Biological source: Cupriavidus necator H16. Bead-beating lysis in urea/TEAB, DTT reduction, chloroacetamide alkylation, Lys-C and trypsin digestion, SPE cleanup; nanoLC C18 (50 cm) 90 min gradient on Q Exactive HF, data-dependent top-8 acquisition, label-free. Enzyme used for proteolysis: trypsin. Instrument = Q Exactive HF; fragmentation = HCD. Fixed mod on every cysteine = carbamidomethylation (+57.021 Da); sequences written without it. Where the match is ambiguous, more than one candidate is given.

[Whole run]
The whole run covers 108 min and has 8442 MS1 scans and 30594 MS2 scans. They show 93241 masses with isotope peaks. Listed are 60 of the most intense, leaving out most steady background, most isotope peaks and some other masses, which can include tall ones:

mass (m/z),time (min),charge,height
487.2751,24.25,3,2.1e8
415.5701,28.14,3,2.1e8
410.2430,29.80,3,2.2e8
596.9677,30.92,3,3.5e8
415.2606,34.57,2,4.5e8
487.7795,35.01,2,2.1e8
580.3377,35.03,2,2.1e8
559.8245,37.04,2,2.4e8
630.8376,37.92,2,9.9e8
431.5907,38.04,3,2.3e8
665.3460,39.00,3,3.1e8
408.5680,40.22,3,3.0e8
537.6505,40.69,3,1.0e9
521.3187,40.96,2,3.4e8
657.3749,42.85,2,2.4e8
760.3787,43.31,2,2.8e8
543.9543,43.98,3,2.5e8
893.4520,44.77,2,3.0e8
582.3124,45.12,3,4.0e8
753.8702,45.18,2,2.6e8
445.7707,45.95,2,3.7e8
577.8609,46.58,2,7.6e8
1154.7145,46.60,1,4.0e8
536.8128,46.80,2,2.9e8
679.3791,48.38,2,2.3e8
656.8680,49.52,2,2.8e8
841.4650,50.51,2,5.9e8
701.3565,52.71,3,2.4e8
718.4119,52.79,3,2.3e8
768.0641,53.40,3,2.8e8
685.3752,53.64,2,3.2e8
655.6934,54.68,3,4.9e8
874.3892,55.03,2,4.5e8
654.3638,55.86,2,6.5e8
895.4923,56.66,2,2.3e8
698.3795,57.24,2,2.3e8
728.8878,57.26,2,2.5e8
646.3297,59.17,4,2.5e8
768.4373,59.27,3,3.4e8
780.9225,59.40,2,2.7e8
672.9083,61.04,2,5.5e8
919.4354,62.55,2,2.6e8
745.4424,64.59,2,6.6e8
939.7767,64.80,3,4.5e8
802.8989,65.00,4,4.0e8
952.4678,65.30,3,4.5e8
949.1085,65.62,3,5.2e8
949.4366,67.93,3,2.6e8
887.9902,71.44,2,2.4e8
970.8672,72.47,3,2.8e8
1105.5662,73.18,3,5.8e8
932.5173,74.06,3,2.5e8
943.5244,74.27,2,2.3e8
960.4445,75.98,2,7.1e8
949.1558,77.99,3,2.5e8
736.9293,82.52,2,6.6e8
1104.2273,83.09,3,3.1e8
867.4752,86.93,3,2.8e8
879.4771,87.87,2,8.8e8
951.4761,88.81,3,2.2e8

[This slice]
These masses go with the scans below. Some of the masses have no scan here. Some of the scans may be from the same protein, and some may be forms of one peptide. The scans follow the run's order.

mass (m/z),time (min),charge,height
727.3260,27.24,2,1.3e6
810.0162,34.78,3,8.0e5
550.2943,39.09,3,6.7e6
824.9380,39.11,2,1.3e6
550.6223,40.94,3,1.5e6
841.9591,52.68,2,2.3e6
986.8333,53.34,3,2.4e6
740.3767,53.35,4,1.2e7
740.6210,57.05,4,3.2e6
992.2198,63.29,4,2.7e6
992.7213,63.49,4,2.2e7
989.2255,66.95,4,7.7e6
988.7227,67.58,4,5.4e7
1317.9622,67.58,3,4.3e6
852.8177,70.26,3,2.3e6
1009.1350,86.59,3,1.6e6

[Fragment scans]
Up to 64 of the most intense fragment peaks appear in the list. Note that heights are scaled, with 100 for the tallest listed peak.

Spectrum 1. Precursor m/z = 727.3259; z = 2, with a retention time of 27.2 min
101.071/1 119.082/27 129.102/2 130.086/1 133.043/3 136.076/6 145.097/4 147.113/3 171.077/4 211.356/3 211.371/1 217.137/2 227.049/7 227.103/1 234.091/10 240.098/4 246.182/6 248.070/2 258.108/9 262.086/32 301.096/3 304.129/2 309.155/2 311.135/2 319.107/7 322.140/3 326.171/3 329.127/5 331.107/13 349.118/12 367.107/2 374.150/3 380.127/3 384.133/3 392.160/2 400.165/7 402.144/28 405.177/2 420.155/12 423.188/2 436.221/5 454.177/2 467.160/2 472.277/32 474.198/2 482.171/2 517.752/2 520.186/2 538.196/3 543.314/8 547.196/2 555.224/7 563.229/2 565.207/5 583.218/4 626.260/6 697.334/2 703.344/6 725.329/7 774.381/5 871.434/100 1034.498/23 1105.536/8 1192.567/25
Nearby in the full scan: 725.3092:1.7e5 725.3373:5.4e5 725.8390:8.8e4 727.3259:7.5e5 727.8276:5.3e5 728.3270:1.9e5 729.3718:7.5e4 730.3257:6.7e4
Suggested sequence: TCSAYPACAPEVK (99%)
Protein: DJ-1/PfpI family protein (thiJ, Q0KEM7)
Ions assigned: [(871.434, "y(8)"), (262.086, "b(2)"), (472.277, "y(4)"), (402.144, "b(4)-H2O"), (1192.567, "y(11)"), (1034.498, "y(9)"), (331.107, "b(3)-H2O"), (420.155, "b(4)"), (349.118, "b(3)"), (234.091, "a(2)"), (1105.536, "y(10)"), (543.314, "y(5)"), (555.224, "a(5)"), (400.165, "PACA internal"), (319.107, "CSA internal"), (626.260, "PACAPE internal"), (703.344, "y(6)"), (136.076, "immonium Y"), (246.182, "y(2)"), (774.381, "y(7)"), (565.207, "b(5)-H2O"), (436.221, "y(8)^2+"), (329.127, "PAC internal"), (583.218, "b(5)"), (326.171, "PEV internal"), (301.096, "CSA-H2O internal"), (147.113, "y(1)"), (133.043, "immonium C(cam)"), (322.140, "SAY internal"), (129.102, "y(1)-H2O"), (248.070, "CS internal"), (304.129, "SAY-H2O internal"), (392.160, "a(4)"), (482.171, "CSAY internal"), (517.752, "y(9)^2+"), (130.086, "y(1)-NH3"), (227.103, "PE internal")]

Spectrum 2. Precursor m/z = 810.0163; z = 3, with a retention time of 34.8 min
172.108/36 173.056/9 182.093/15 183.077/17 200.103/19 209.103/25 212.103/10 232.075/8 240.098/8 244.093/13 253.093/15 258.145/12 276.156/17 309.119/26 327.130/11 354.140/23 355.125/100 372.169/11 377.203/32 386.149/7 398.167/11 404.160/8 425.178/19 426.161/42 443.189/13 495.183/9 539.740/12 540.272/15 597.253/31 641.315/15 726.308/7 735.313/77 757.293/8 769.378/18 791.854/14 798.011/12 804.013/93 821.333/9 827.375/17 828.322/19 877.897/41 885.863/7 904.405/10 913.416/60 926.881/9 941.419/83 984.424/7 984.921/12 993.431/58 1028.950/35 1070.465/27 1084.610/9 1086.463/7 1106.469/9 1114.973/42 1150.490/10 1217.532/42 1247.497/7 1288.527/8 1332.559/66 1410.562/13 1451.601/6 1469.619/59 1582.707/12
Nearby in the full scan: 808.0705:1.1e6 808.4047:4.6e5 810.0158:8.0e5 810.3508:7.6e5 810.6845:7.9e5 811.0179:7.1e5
Suggested sequence: QAGDACATAIHDFEGDQTYTEK (99%)
Protein: DJ-1/PfpI family protein (thiJ, Q0KEM7)
Ions assigned: [(355.125, "b(4)-NH3"), (804.013, "precursor-H2O^3+"), (941.419, "y(8)"), (735.313, "y(12)^2+"), (1332.559, "y(11)"), (913.416, "y(16)^2+"), (1469.619, "y(12)"), (993.431, "y(17)^2+"), (1114.973, "y(20)^2+"), (426.161, "b(5)-NH3"), (1217.532, "y(10)"), (877.897, "y(15)^2+"), (172.108, "a(2)"), (1028.950, "y(18)^2+"), (377.203, "y(3)"), (597.253, "b(12)-H2O^2+"), (1070.465, "y(9)"), (354.140, "b(4)-H2O"), (425.178, "b(5)-H2O"), (200.103, "b(2)"), (769.378, "y(6)"), (276.156, "y(2)"), (827.375, "y(14)^2+"), (183.077, "b(2)-NH3"), (253.093, "HD internal"), (641.315, "y(5)"), (182.093, "b(2)-H2O"), (540.272, "y(4)"), (791.854, "y(13)^2+"), (244.093, "DQ internal"), (443.189, "b(5)"), (984.921, "y(17)-NH3^2+"), (258.145, "y(2)-H2O"), (539.740, "b(11)-H2O^2+"), (1582.707, "y(13)"), (1150.490, "y(21)^2+"), (904.405, "y(16)-H2O^2+"), (821.333, "b(16)-H2O^2+"), (173.056, "GD internal"), (1106.469, "y(20)-NH3^2+"), (757.293, "b(8)-H2O"), (404.160, "ACAT internal"), (240.098, "b(3)-NH3"), (232.075, "AC internal"), (1086.463, "y(19)^2+"), (984.424, "y(17)-H2O^2+"), (726.308, "y(12)-H2O^2+"), (885.863, "b(17)-NH3^2+"), (1451.601, "y(12)-H2O")]

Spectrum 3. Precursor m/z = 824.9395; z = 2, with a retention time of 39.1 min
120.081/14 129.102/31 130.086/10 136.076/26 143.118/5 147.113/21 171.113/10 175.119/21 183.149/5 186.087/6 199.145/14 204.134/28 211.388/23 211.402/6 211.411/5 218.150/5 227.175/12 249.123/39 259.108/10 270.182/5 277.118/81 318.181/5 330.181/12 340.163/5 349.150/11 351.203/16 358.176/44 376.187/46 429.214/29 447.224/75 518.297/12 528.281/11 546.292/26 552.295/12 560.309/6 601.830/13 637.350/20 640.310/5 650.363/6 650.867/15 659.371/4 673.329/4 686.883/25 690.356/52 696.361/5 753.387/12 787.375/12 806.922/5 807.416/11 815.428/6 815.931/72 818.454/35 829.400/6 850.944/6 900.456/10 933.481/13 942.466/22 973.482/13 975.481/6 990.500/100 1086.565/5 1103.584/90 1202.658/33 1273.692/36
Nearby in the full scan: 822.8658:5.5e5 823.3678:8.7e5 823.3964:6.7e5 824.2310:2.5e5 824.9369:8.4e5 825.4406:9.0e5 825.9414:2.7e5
Suggested sequence: EFVAVLGDKPNQFGK (99%)
Protein: Malate synthase (aceB, Q0K9K7)
Ions assigned: [(990.500, "y(9)"), (1103.584, "y(10)"), (277.118, "b(2)"), (447.224, "b(4)"), (815.931, "precursor-H2O^2+"), (690.356, "y(6)"), (376.187, "b(3)"), (358.176, "b(3)-H2O"), (249.123, "a(2)"), (1273.692, "y(12)"), (818.454, "y(7)"), (1202.658, "y(11)"), (129.102, "y(1)-H2O"), (429.214, "b(4)-H2O"), (204.134, "y(2)"), (546.292, "b(5)"), (686.883, "y(13)^2+"), (147.113, "y(1)"), (637.350, "y(12)^2+"), (351.203, "y(3)"), (120.081, "immonium F"), (933.481, "y(8)"), (973.482, "y(9)-NH3"), (601.830, "y(11)^2+"), (518.297, "a(5)"), (552.295, "y(10)^2+"), (528.281, "b(5)-H2O"), (130.086, "y(1)-NH3"), (259.108, "b(2)-H2O"), (171.113, "VA internal"), (143.118, "VA-CO internal"), (270.182, "VAV internal"), (318.181, "FVA internal"), (1086.565, "y(10)-NH3"), (340.163, "PNQ internal"), (673.329, "y(6)-NH3"), (659.371, "b(6)")]

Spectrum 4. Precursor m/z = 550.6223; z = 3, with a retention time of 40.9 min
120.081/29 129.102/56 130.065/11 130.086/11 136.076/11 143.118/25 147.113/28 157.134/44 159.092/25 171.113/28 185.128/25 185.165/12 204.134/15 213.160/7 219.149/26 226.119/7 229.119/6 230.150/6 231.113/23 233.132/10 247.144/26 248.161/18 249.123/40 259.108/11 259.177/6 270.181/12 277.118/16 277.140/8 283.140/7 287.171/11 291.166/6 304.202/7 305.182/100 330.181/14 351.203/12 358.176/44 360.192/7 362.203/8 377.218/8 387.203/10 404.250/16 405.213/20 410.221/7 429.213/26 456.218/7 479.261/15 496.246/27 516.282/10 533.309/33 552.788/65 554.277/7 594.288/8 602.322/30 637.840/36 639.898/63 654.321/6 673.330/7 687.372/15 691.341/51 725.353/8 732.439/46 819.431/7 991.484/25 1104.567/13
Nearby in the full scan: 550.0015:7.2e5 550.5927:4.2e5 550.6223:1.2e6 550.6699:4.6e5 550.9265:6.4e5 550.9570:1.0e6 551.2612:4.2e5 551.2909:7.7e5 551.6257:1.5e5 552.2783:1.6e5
Compared with scan 3, the neutral mass is about 0.98 Da heavier. The peaks in common include scan 3's b(2), y(1), y(2) and y(3). Shifted by that mass, divided by the ion's charge: that scan's y(6) to 691.341, y(7) to 819.431, y(9) to 991.484, y(10) to 1104.567, y(10)^2+ to 552.788.
Suggested sequence: EFVAVLGDKPN[+0.9840]QFGK (99%)
Protein: Malate synthase (aceB, Q0K9K7)
Ions assigned: [(552.788, "y(10)^2+"), (129.102, "y(1)-H2O"), (691.341, "y(6)"), (358.176, "b(3)-H2O"), (249.123, "a(2)"), (637.840, "y(12)^2+"), (602.322, "y(11)^2+"), (120.081, "immonium F"), (147.113, "y(1)"), (171.113, "VA internal"), (496.246, "y(9)^2+"), (429.213, "b(4)-H2O"), (247.144, "FV internal"), (219.149, "FV-CO internal"), (143.118, "VA-CO internal"), (991.484, "y(9)"), (277.118, "b(2)"), (204.134, "y(2)"), (479.261, "y(4)"), (687.372, "y(13)^2+"), (1104.567, "y(10)"), (351.203, "y(3)"), (185.165, "VL-CO internal"), (270.181, "VAV internal"), (259.108, "b(2)-H2O"), (130.086, "y(1)-NH3"), (594.288, "y(5)"), (410.221, "y(7)^2+"), (213.160, "VL internal"), (819.431, "y(7)")]

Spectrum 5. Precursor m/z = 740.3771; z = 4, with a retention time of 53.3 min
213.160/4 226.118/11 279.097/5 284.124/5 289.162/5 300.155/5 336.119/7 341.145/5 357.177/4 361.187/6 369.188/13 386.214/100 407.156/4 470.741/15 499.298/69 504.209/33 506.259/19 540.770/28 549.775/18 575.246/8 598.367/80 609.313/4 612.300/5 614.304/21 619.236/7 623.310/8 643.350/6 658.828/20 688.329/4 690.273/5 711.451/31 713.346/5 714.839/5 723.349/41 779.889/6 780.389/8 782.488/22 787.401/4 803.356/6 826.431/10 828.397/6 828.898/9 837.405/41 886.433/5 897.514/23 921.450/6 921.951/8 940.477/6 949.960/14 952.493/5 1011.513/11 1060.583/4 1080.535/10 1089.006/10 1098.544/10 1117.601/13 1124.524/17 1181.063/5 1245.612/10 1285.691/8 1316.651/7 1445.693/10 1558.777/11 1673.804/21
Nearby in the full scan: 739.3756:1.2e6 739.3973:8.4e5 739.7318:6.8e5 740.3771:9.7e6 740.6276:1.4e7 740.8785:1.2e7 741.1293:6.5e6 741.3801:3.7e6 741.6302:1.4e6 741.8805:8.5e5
Suggested sequence: RGHNFTLNASFAEIDPAGYDALVIPGGR (99%)
Protein: DJ-1/PfpI family protein (thiJ, Q0KEM7)
Ions assigned: [(386.214, "y(4)"), (598.367, "y(6)"), (499.298, "y(5)"), (837.405, "b(15)^2+"), (723.349, "b(13)^2+"), (504.209, "PAGYD internal"), (711.451, "y(7)"), (540.770, "b(10)-H2O^2+"), (897.514, "y(9)"), (782.488, "y(8)"), (614.304, "b(11)-H2O^2+"), (1673.804, "b(15)"), (658.828, "b(12)^2+"), (506.259, "b(9)^2+"), (549.775, "b(10)^2+"), (1124.524, "b(21)^2+"), (470.741, "b(8)^2+"), (949.960, "b(18)^2+"), (369.188, "y(4)-NH3"), (1117.601, "y(11)"), (226.118, "PAG internal"), (1558.777, "b(14)"), (1011.513, "b(9)"), (826.431, "b(7)"), (1089.006, "b(20)^2+"), (1445.693, "b(13)"), (1098.544, "b(10)"), (1245.612, "b(11)"), (1080.535, "b(10)-H2O"), (828.898, "b(15)-NH3^2+"), (1285.691, "y(13)"), (921.951, "b(17)^2+ iso1"), (623.310, "b(11)^2+"), (575.246, "PAGYDA internal"), (780.389, "b(14)^2+ iso1"), (1316.651, "b(12)"), (336.119, "GYD internal"), (940.477, "b(8)"), (779.889, "b(14)^2+"), (643.350, "y(13)^2+"), (921.450, "b(17)^2+"), (828.397, "b(15)-H2O^2+"), (279.097, "YD internal"), (300.155, "DAL internal"), (289.162, "y(3)"), (714.839, "b(13)-NH3^2+"), (341.145, "DPAG internal"), (713.346, "b(6)"), (612.300, "b(5)"), (1181.063, "b(22)^2+"), (284.124, "DPA internal"), (1060.583, "y(10)"), (407.156, "AGYD internal"), (213.160, "LV internal"), (357.177, "b(6)^2+")]

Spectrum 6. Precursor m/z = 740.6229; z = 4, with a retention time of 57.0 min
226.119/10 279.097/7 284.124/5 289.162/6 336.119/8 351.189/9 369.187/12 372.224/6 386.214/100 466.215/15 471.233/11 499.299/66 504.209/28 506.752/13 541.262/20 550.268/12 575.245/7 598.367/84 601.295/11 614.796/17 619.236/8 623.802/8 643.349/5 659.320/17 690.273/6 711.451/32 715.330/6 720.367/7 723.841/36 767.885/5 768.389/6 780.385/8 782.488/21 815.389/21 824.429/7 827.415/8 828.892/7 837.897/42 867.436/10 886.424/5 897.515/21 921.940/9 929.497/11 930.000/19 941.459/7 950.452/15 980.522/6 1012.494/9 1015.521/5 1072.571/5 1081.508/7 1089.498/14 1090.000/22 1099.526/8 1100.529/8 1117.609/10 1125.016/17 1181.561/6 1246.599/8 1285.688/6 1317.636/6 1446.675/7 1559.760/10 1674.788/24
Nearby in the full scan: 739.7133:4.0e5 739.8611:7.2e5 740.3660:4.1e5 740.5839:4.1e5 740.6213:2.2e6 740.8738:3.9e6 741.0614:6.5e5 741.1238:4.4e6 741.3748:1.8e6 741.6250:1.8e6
Compared with scan 5, this peptide measures about 0.98 Da heavier. The peaks in common include scan 5's y(5), y(6), y(7), y(8), y(9), y(11), y(13) and y(13)^2+. Moved by the same mass, divided by the ion's charge: scan 5's b(7) to 827.415, b(8) to 941.459, b(8)^2+ to 471.233, b(9) to 1012.494, b(9)^2+ to 506.752.
Suggested sequence: RGHN[+0.9840]FTLNASFAEIDPAGYDALVIPGGR (98%)
Protein: DJ-1/PfpI family protein (thiJ, Q0KEM7)
Ions assigned: [(386.214, "y(4)"), (598.367, "y(6)"), (499.299, "y(5)"), (837.897, "b(15)^2+"), (723.841, "b(13)^2+"), (711.451, "y(7)"), (504.209, "PAGYD internal"), (1674.788, "b(15)"), (1090.000, "b(20)^2+ iso1"), (782.488, "y(8)"), (897.515, "y(9)"), (541.262, "b(10)-H2O^2+"), (659.320, "b(12)^2+"), (1125.016, "b(21)^2+"), (614.796, "b(11)-H2O^2+"), (466.215, "b(4)"), (950.452, "b(18)^2+"), (1089.498, "b(20)^2+"), (506.752, "b(9)^2+"), (369.187, "y(4)-NH3"), (550.268, "b(10)^2+"), (471.233, "b(8)^2+"), (1559.760, "b(14)"), (1117.609, "y(11)"), (226.119, "PAG internal"), (351.189, "b(3)"), (1012.494, "b(9)"), (921.940, "b(17)^2+"), (1100.529, "b(10) iso1"), (623.802, "b(11)^2+"), (827.415, "b(7)"), (1099.526, "b(10)"), (336.119, "GYD internal"), (1246.599, "b(11)"), (780.385, "b(14)^2+"), (1446.675, "b(13)"), (575.245, "PAGYDA internal"), (279.097, "YD internal"), (1081.508, "b(10)-H2O"), (941.459, "b(8)"), (828.892, "b(15)-H2O^2+"), (1285.688, "y(13)"), (715.330, "b(13)-NH3^2+"), (1317.636, "b(12)"), (289.162, "y(3)"), (1181.561, "b(22)^2+"), (886.424, "b(16)^2+"), (643.349, "y(13)^2+"), (284.124, "DPA internal")]

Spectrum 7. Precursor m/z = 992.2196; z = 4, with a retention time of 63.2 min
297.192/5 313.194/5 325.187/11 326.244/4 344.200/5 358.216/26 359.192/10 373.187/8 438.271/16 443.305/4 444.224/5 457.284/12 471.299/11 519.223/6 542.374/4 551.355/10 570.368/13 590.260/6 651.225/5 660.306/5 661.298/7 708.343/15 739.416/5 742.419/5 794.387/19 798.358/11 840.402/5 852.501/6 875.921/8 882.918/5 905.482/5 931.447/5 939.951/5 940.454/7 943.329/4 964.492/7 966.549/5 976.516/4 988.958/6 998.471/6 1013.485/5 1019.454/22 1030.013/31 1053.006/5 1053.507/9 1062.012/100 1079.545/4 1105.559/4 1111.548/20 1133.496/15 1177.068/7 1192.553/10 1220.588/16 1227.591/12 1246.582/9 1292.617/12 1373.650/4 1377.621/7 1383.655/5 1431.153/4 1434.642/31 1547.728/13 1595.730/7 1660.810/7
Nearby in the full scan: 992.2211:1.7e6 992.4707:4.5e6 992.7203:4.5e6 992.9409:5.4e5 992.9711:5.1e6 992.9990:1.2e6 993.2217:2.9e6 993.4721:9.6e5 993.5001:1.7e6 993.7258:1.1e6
Suggested sequence: ILMLVGDYAEDYETMVPFQALQM[+15.9949]VGHTVHAACPDK (99%)
Protein: DJ-1/PfpI family protein (thiJ, Q0KEM7)
Ions assigned: [(1062.012, "y(19)^2+"), (1030.013, "y(19)-CH4SO^2+"), (358.216, "b(3)"), (1111.548, "y(20)^2+"), (1220.588, "b(11)"), (708.343, "y(19)^3+"), (570.368, "b(5)"), (457.284, "LMLV internal"), (1227.591, "y(22)^2+"), (471.299, "b(4)"), (798.358, "y(7)"), (359.192, "y(3)"), (1192.553, "y(11)"), (1053.507, "y(19)-NH3^2+"), (373.187, "PFQ internal"), (875.921, "y(16)^2+"), (1177.068, "y(21)^2+"), (661.298, "y(6)"), (940.454, "y(17)^2+ iso1"), (1595.730, "b(14)-H2O"), (519.223, "y(4)"), (590.260, "y(5)"), (998.471, "y(9)"), (939.951, "y(17)^2+"), (905.482, "b(8)"), (1383.655, "b(12)"), (444.224, "PFQA internal"), (1053.006, "y(19)-H2O^2+"), (344.200, "MLV internal"), (1013.485, "y(18)^2+"), (742.419, "b(7)"), (840.402, "y(15)^2+"), (1105.559, "b(10)"), (1079.545, "y(20)-CH4SO^2+"), (1373.650, "y(24)^2+"), (542.374, "a(5)"), (976.516, "b(9)"), (443.305, "a(4)"), (1431.153, "y(25)^2+")]

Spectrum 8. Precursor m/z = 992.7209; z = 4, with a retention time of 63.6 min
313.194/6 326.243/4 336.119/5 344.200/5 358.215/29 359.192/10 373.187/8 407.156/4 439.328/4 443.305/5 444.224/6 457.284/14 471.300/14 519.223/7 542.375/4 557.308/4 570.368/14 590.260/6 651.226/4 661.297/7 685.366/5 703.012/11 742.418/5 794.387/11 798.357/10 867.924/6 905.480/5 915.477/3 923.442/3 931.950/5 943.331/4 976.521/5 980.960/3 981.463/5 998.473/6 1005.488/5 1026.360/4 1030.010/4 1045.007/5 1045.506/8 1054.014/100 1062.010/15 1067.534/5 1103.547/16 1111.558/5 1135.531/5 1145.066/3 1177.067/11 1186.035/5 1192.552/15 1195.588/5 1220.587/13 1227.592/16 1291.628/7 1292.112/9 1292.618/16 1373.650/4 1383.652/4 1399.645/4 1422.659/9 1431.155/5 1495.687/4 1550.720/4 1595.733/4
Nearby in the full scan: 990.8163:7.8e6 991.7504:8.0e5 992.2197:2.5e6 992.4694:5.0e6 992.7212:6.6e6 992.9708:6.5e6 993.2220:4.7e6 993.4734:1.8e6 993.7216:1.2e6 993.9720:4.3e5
Suggested sequence: ILMLVGDYAEDYETM[+15.9949]VPFQALQMVGHTVHAACPDK via the M+2 peak (99%)
Protein: DJ-1/PfpI family protein (thiJ, Q0KEM7)
Ions assigned: [(1054.014, "y(19)^2+"), (358.215, "b(3)"), (1292.618, "y(23)^2+ iso1"), (1227.592, "y(22)^2+"), (1103.547, "y(20)^2+"), (1192.552, "y(11)"), (570.368, "b(5)"), (471.300, "b(4)"), (457.284, "LMLV internal"), (1220.587, "b(11)"), (703.012, "y(19)^3+"), (1177.067, "y(21)^2+"), (359.192, "y(3)"), (798.357, "y(7)"), (1422.659, "y(13)"), (1292.112, "y(23)^2+"), (1045.506, "y(19)-NH3^2+"), (373.187, "PFQ internal"), (661.297, "y(6)"), (519.223, "y(4)"), (1291.628, "y(12)"), (998.473, "y(9)"), (444.224, "PFQA internal"), (590.260, "y(5)"), (867.924, "y(16)^2+"), (905.480, "b(8)"), (443.305, "a(4)"), (344.200, "MLV internal"), (931.950, "y(17)^2+"), (1195.588, "y(22)-CH4SO^2+"), (1005.488, "y(18)^2+"), (742.418, "b(7)"), (1431.155, "y(25)^2+"), (976.521, "b(9)"), (1135.531, "y(10)"), (685.366, "PFQALQ internal"), (336.119, "GDY internal"), (1045.007, "y(19)-H2O^2+"), (1550.720, "y(14)"), (1373.650, "y(24)^2+"), (557.308, "PFQAL internal"), (542.375, "a(5)"), (1383.652, "b(12)"), (1495.687, "y(26)^2+"), (407.156, "GDYA internal"), (1595.733, "b(14)-H2O"), (923.442, "y(17)-NH3^2+"), (1145.066, "y(21)-CH4SO^2+")]

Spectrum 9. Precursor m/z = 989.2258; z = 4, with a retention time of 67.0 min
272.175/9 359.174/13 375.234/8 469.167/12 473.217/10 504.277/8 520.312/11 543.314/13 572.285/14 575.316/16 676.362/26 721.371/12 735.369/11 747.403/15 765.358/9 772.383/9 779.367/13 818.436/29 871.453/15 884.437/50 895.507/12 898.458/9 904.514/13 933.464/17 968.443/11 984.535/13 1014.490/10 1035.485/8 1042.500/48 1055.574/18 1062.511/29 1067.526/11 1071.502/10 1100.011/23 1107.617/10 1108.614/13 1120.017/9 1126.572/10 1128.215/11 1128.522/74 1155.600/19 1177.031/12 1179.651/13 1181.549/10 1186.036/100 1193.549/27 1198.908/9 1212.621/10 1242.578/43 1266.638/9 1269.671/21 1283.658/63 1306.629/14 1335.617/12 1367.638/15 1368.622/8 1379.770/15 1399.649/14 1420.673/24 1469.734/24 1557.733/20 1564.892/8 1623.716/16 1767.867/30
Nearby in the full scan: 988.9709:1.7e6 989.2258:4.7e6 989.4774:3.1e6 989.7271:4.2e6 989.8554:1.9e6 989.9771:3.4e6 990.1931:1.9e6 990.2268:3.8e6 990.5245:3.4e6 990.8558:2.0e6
Suggested sequence: MNINVGIHYLGAWLDGN[+0.9840]GCVPIHNLMEDAATAEISR via the M+1 peak (90%)
Protein: Malate synthase (aceB, Q0K9K7)
Ions assigned: [(1186.036, "y(22)^2+"), (1128.522, "y(21)^2+"), (1283.658, "b(12)"), (884.437, "y(16)^2+"), (1242.578, "y(23)^2+"), (1767.867, "y(16)"), (818.436, "y(8)"), (1062.511, "y(10)"), (1193.549, "y(11)"), (676.362, "y(6)"), (1469.734, "b(13)"), (1420.673, "y(13)"), (1100.011, "y(20)^2+"), (1557.733, "y(14)"), (1155.600, "b(10)"), (933.464, "y(9)"), (575.316, "y(5)"), (747.403, "y(7)"), (1306.629, "y(12)"), (572.285, "b(5)"), (1399.649, "y(26)^2+"), (779.367, "y(14)^2+"), (359.174, "b(3)"), (1177.031, "y(22)-H2O^2+"), (1335.617, "y(24)^2+"), (735.369, "b(13)^2+"), (1212.621, "b(11)"), (473.217, "b(4)"), (1120.017, "y(21)-NH3^2+"), (1198.908, "y(33)^3+"), (1266.638, "b(12)-NH3"), (375.234, "y(3)"), (504.277, "y(4)")]

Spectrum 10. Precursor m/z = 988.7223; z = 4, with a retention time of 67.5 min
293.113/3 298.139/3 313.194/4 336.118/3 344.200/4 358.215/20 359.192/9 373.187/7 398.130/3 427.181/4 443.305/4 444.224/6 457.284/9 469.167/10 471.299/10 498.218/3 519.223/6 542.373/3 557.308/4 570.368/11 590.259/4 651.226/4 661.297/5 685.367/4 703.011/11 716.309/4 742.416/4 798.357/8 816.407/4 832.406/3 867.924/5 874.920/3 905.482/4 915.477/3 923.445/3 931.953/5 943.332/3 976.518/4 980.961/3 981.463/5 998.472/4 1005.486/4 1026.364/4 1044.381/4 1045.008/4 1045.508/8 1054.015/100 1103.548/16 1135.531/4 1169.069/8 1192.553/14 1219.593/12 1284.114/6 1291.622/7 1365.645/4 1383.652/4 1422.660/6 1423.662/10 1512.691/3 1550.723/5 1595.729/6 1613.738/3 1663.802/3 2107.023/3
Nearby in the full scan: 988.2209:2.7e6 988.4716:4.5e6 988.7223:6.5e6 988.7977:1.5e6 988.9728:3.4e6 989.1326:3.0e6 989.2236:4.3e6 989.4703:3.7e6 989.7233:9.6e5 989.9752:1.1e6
Suggested sequence: ILMLVGDYAEDYETMVPFQALQMVGHTVHAACPDK via the M+2 peak (99%)
Protein: DJ-1/PfpI family protein (thiJ, Q0KEM7)
Ions assigned: [(1054.015, "y(19)^2+"), (358.215, "b(3)"), (1103.548, "y(20)^2+"), (1192.553, "y(11)"), (1219.593, "y(22)^2+"), (570.368, "b(5)"), (703.011, "y(19)^3+"), (471.299, "b(4)"), (1423.662, "y(13) iso1"), (457.284, "LMLV internal"), (359.192, "y(3)"), (798.357, "y(7)"), (1169.069, "y(21)^2+"), (1045.508, "y(19)-NH3^2+"), (373.187, "PFQ internal"), (1291.622, "y(12)"), (1284.114, "y(23)^2+"), (444.224, "PFQA internal"), (519.223, "y(4)"), (1422.660, "y(13)"), (1595.729, "b(14)-H2O"), (661.297, "y(6)"), (931.953, "y(17)^2+"), (867.924, "y(16)^2+"), (1550.723, "y(14)"), (905.482, "b(8)"), (1045.008, "y(19)-H2O^2+"), (590.259, "y(5)"), (1365.645, "y(24)^2+"), (1383.652, "b(12)"), (685.367, "PFQALQ internal"), (998.472, "y(9)"), (1005.486, "y(18)^2+"), (1135.531, "y(10)"), (976.518, "b(9)"), (557.308, "PFQAL internal"), (443.305, "a(4)"), (344.200, "MLV internal"), (742.416, "b(7)"), (923.445, "y(17)-NH3^2+"), (293.113, "YE internal"), (832.406, "y(15)^2+"), (1512.691, "b(13)"), (2107.023, "y(19)"), (1663.802, "y(15)"), (1613.738, "b(14)"), (542.373, "a(5)"), (336.118, "GDY internal")]

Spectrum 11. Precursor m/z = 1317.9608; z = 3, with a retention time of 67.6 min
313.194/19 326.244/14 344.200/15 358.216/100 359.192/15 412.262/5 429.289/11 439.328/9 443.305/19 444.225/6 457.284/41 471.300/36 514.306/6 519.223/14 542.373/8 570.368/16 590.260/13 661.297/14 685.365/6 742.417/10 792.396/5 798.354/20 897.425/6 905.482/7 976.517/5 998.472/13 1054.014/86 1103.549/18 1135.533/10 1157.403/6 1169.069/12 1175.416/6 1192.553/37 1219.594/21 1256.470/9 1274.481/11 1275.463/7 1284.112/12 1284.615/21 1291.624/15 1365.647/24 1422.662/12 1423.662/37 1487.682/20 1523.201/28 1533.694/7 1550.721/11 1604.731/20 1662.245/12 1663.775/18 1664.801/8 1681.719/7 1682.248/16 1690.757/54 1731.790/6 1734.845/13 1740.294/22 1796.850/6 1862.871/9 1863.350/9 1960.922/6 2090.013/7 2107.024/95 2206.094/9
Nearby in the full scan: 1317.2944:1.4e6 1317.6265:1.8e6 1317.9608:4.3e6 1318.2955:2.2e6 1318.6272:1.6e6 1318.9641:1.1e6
Suggested sequence: ILMLVGDYAEDYETMVPFQALQMVGHTVHAACPDK via the M+2 peak (99%)
Protein: DJ-1/PfpI family protein (thiJ, Q0KEM7)
Ions assigned: [(358.216, "b(3)"), (2107.024, "y(19)"), (1054.014, "y(19)^2+"), (1690.757, "y(30)^2+"), (457.284, "LMLV internal"), (1192.553, "y(11)"), (1423.662, "y(13) iso1"), (471.300, "b(4)"), (1523.201, "y(27)^2+"), (1365.647, "y(24)^2+"), (1740.294, "y(31)^2+"), (1284.615, "y(23)^2+ iso1"), (1219.594, "y(22)^2+"), (798.354, "y(7)"), (1604.731, "y(28)^2+"), (1487.682, "y(26)^2+"), (443.305, "a(4)"), (1103.549, "y(20)^2+"), (1682.248, "y(30)-NH3^2+"), (570.368, "b(5)"), (344.200, "MLV internal"), (359.192, "y(3)"), (1291.624, "y(12)"), (661.297, "y(6)"), (519.223, "y(4)"), (590.260, "y(5)"), (1734.845, "y(16)"), (998.472, "y(9)"), (1422.662, "y(13)"), (1662.245, "y(29)^2+"), (1169.069, "y(21)^2+"), (1284.112, "y(23)^2+"), (1550.721, "y(14)"), (742.417, "b(7)"), (1135.533, "y(10)"), (2206.094, "y(20)"), (542.373, "a(5)"), (2090.013, "y(19)-NH3"), (905.482, "b(8)"), (1533.694, "y(14)-NH3"), (1731.790, "y(31)-NH3^2+"), (444.225, "PFQA internal"), (685.365, "PFQALQ internal"), (897.425, "y(8)"), (976.517, "b(9)")]

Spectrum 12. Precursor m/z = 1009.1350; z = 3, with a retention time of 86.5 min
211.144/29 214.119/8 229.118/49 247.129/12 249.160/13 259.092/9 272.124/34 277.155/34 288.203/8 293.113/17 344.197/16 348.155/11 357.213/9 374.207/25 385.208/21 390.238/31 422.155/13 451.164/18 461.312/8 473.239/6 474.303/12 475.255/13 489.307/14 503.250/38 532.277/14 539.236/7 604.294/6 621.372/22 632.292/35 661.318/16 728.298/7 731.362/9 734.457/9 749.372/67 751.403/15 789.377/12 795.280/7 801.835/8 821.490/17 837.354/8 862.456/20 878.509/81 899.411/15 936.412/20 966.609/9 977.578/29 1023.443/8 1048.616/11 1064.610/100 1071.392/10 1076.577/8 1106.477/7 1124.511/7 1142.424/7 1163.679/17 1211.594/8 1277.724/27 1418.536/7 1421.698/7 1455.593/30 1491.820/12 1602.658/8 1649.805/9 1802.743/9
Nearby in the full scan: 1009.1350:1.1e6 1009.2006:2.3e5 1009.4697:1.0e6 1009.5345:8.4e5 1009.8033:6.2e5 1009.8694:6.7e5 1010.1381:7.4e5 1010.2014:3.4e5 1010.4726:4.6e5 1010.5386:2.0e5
Suggested sequence: AAEIFEQM[+15.9949]STSEDFAEFLTLPLYEEV (99%)
Protein: Malate synthase (aceB, Q0K9K7)
Ions assigned: [(749.372, "y(6)"), (229.118, "y(2)-H2O"), (503.250, "PLYE internal"), (632.292, "PLYEE internal"), (272.124, "b(3)"), (1455.593, "b(13)"), (374.207, "PLY internal"), (385.208, "b(4)"), (936.412, "b(8)"), (862.456, "y(7)"), (661.318, "b(6)"), (532.277, "b(5)"), (422.155, "YEE internal"), (247.129, "y(2)"), (789.377, "b(7)"), (348.155, "FAE internal"), (357.213, "a(4)"), (1802.743, "b(16)"), (731.362, "y(6)-H2O"), (1602.658, "b(14)"), (1076.577, "y(9)"), (1023.443, "b(9)"), (1106.477, "b(10)-H2O"), (539.236, "y(4)")]

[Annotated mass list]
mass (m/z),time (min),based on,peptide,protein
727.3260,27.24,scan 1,TCSAYPACAPEVK,thiJ
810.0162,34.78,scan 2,QAGDACATAIHDFEGDQTYTEK,thiJ
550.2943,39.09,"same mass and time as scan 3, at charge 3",EFVAVLGDKPNQFGK,aceB
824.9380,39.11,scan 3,EFVAVLGDKPNQFGK,aceB
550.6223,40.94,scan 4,EFVAVLGDKPN[+0.9840]QFGK,aceB
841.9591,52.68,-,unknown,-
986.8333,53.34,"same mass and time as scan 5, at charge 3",RGHNFTLNASFAEIDPAGYDALVIPGGR,thiJ
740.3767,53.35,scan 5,RGHNFTLNASFAEIDPAGYDALVIPGGR,thiJ
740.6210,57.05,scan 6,RGHN[+0.9840]FTLNASFAEIDPAGYDALVIPGGR,thiJ
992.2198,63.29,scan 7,ILMLVGDYAEDYETMVPFQALQM[+15.9949]VGHTVHAACPDK,thiJ
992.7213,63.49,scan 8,ILMLVGDYAEDYETM[+15.9949]VPFQALQMVGHTVHAACPDK via the M+2 peak,thiJ
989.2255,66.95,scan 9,MNINVGIHYLGAWLDGN[+0.9840]GCVPIHNLMEDAATAEISR via the M+1 peak,aceB
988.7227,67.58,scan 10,ILMLVGDYAEDYETMVPFQALQMVGHTVHAACPDK via the M+2 peak,thiJ
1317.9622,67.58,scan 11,ILMLVGDYAEDYETMVPFQALQMVGHTVHAACPDK via the M+2 peak,thiJ
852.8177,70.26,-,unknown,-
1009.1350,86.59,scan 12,AAEIFEQM[+15.9949]STSEDFAEFLTLPLYEEV,aceB

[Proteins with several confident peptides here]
- Scans 1, 2, 5, 6, 7, 8, 10 and 11: 4 peptides of DJ-1/PfpI family protein (thiJ, Q0KEM7). These scans cover residues 5-89 and 134-146 of its 192 residues.
- Scans 3, 4, 9 and 12: 3 peptides of Malate synthase (aceB, Q0K9K7). These scans cover residues 376-390, 418-453 and 503-528 of its 528 residues.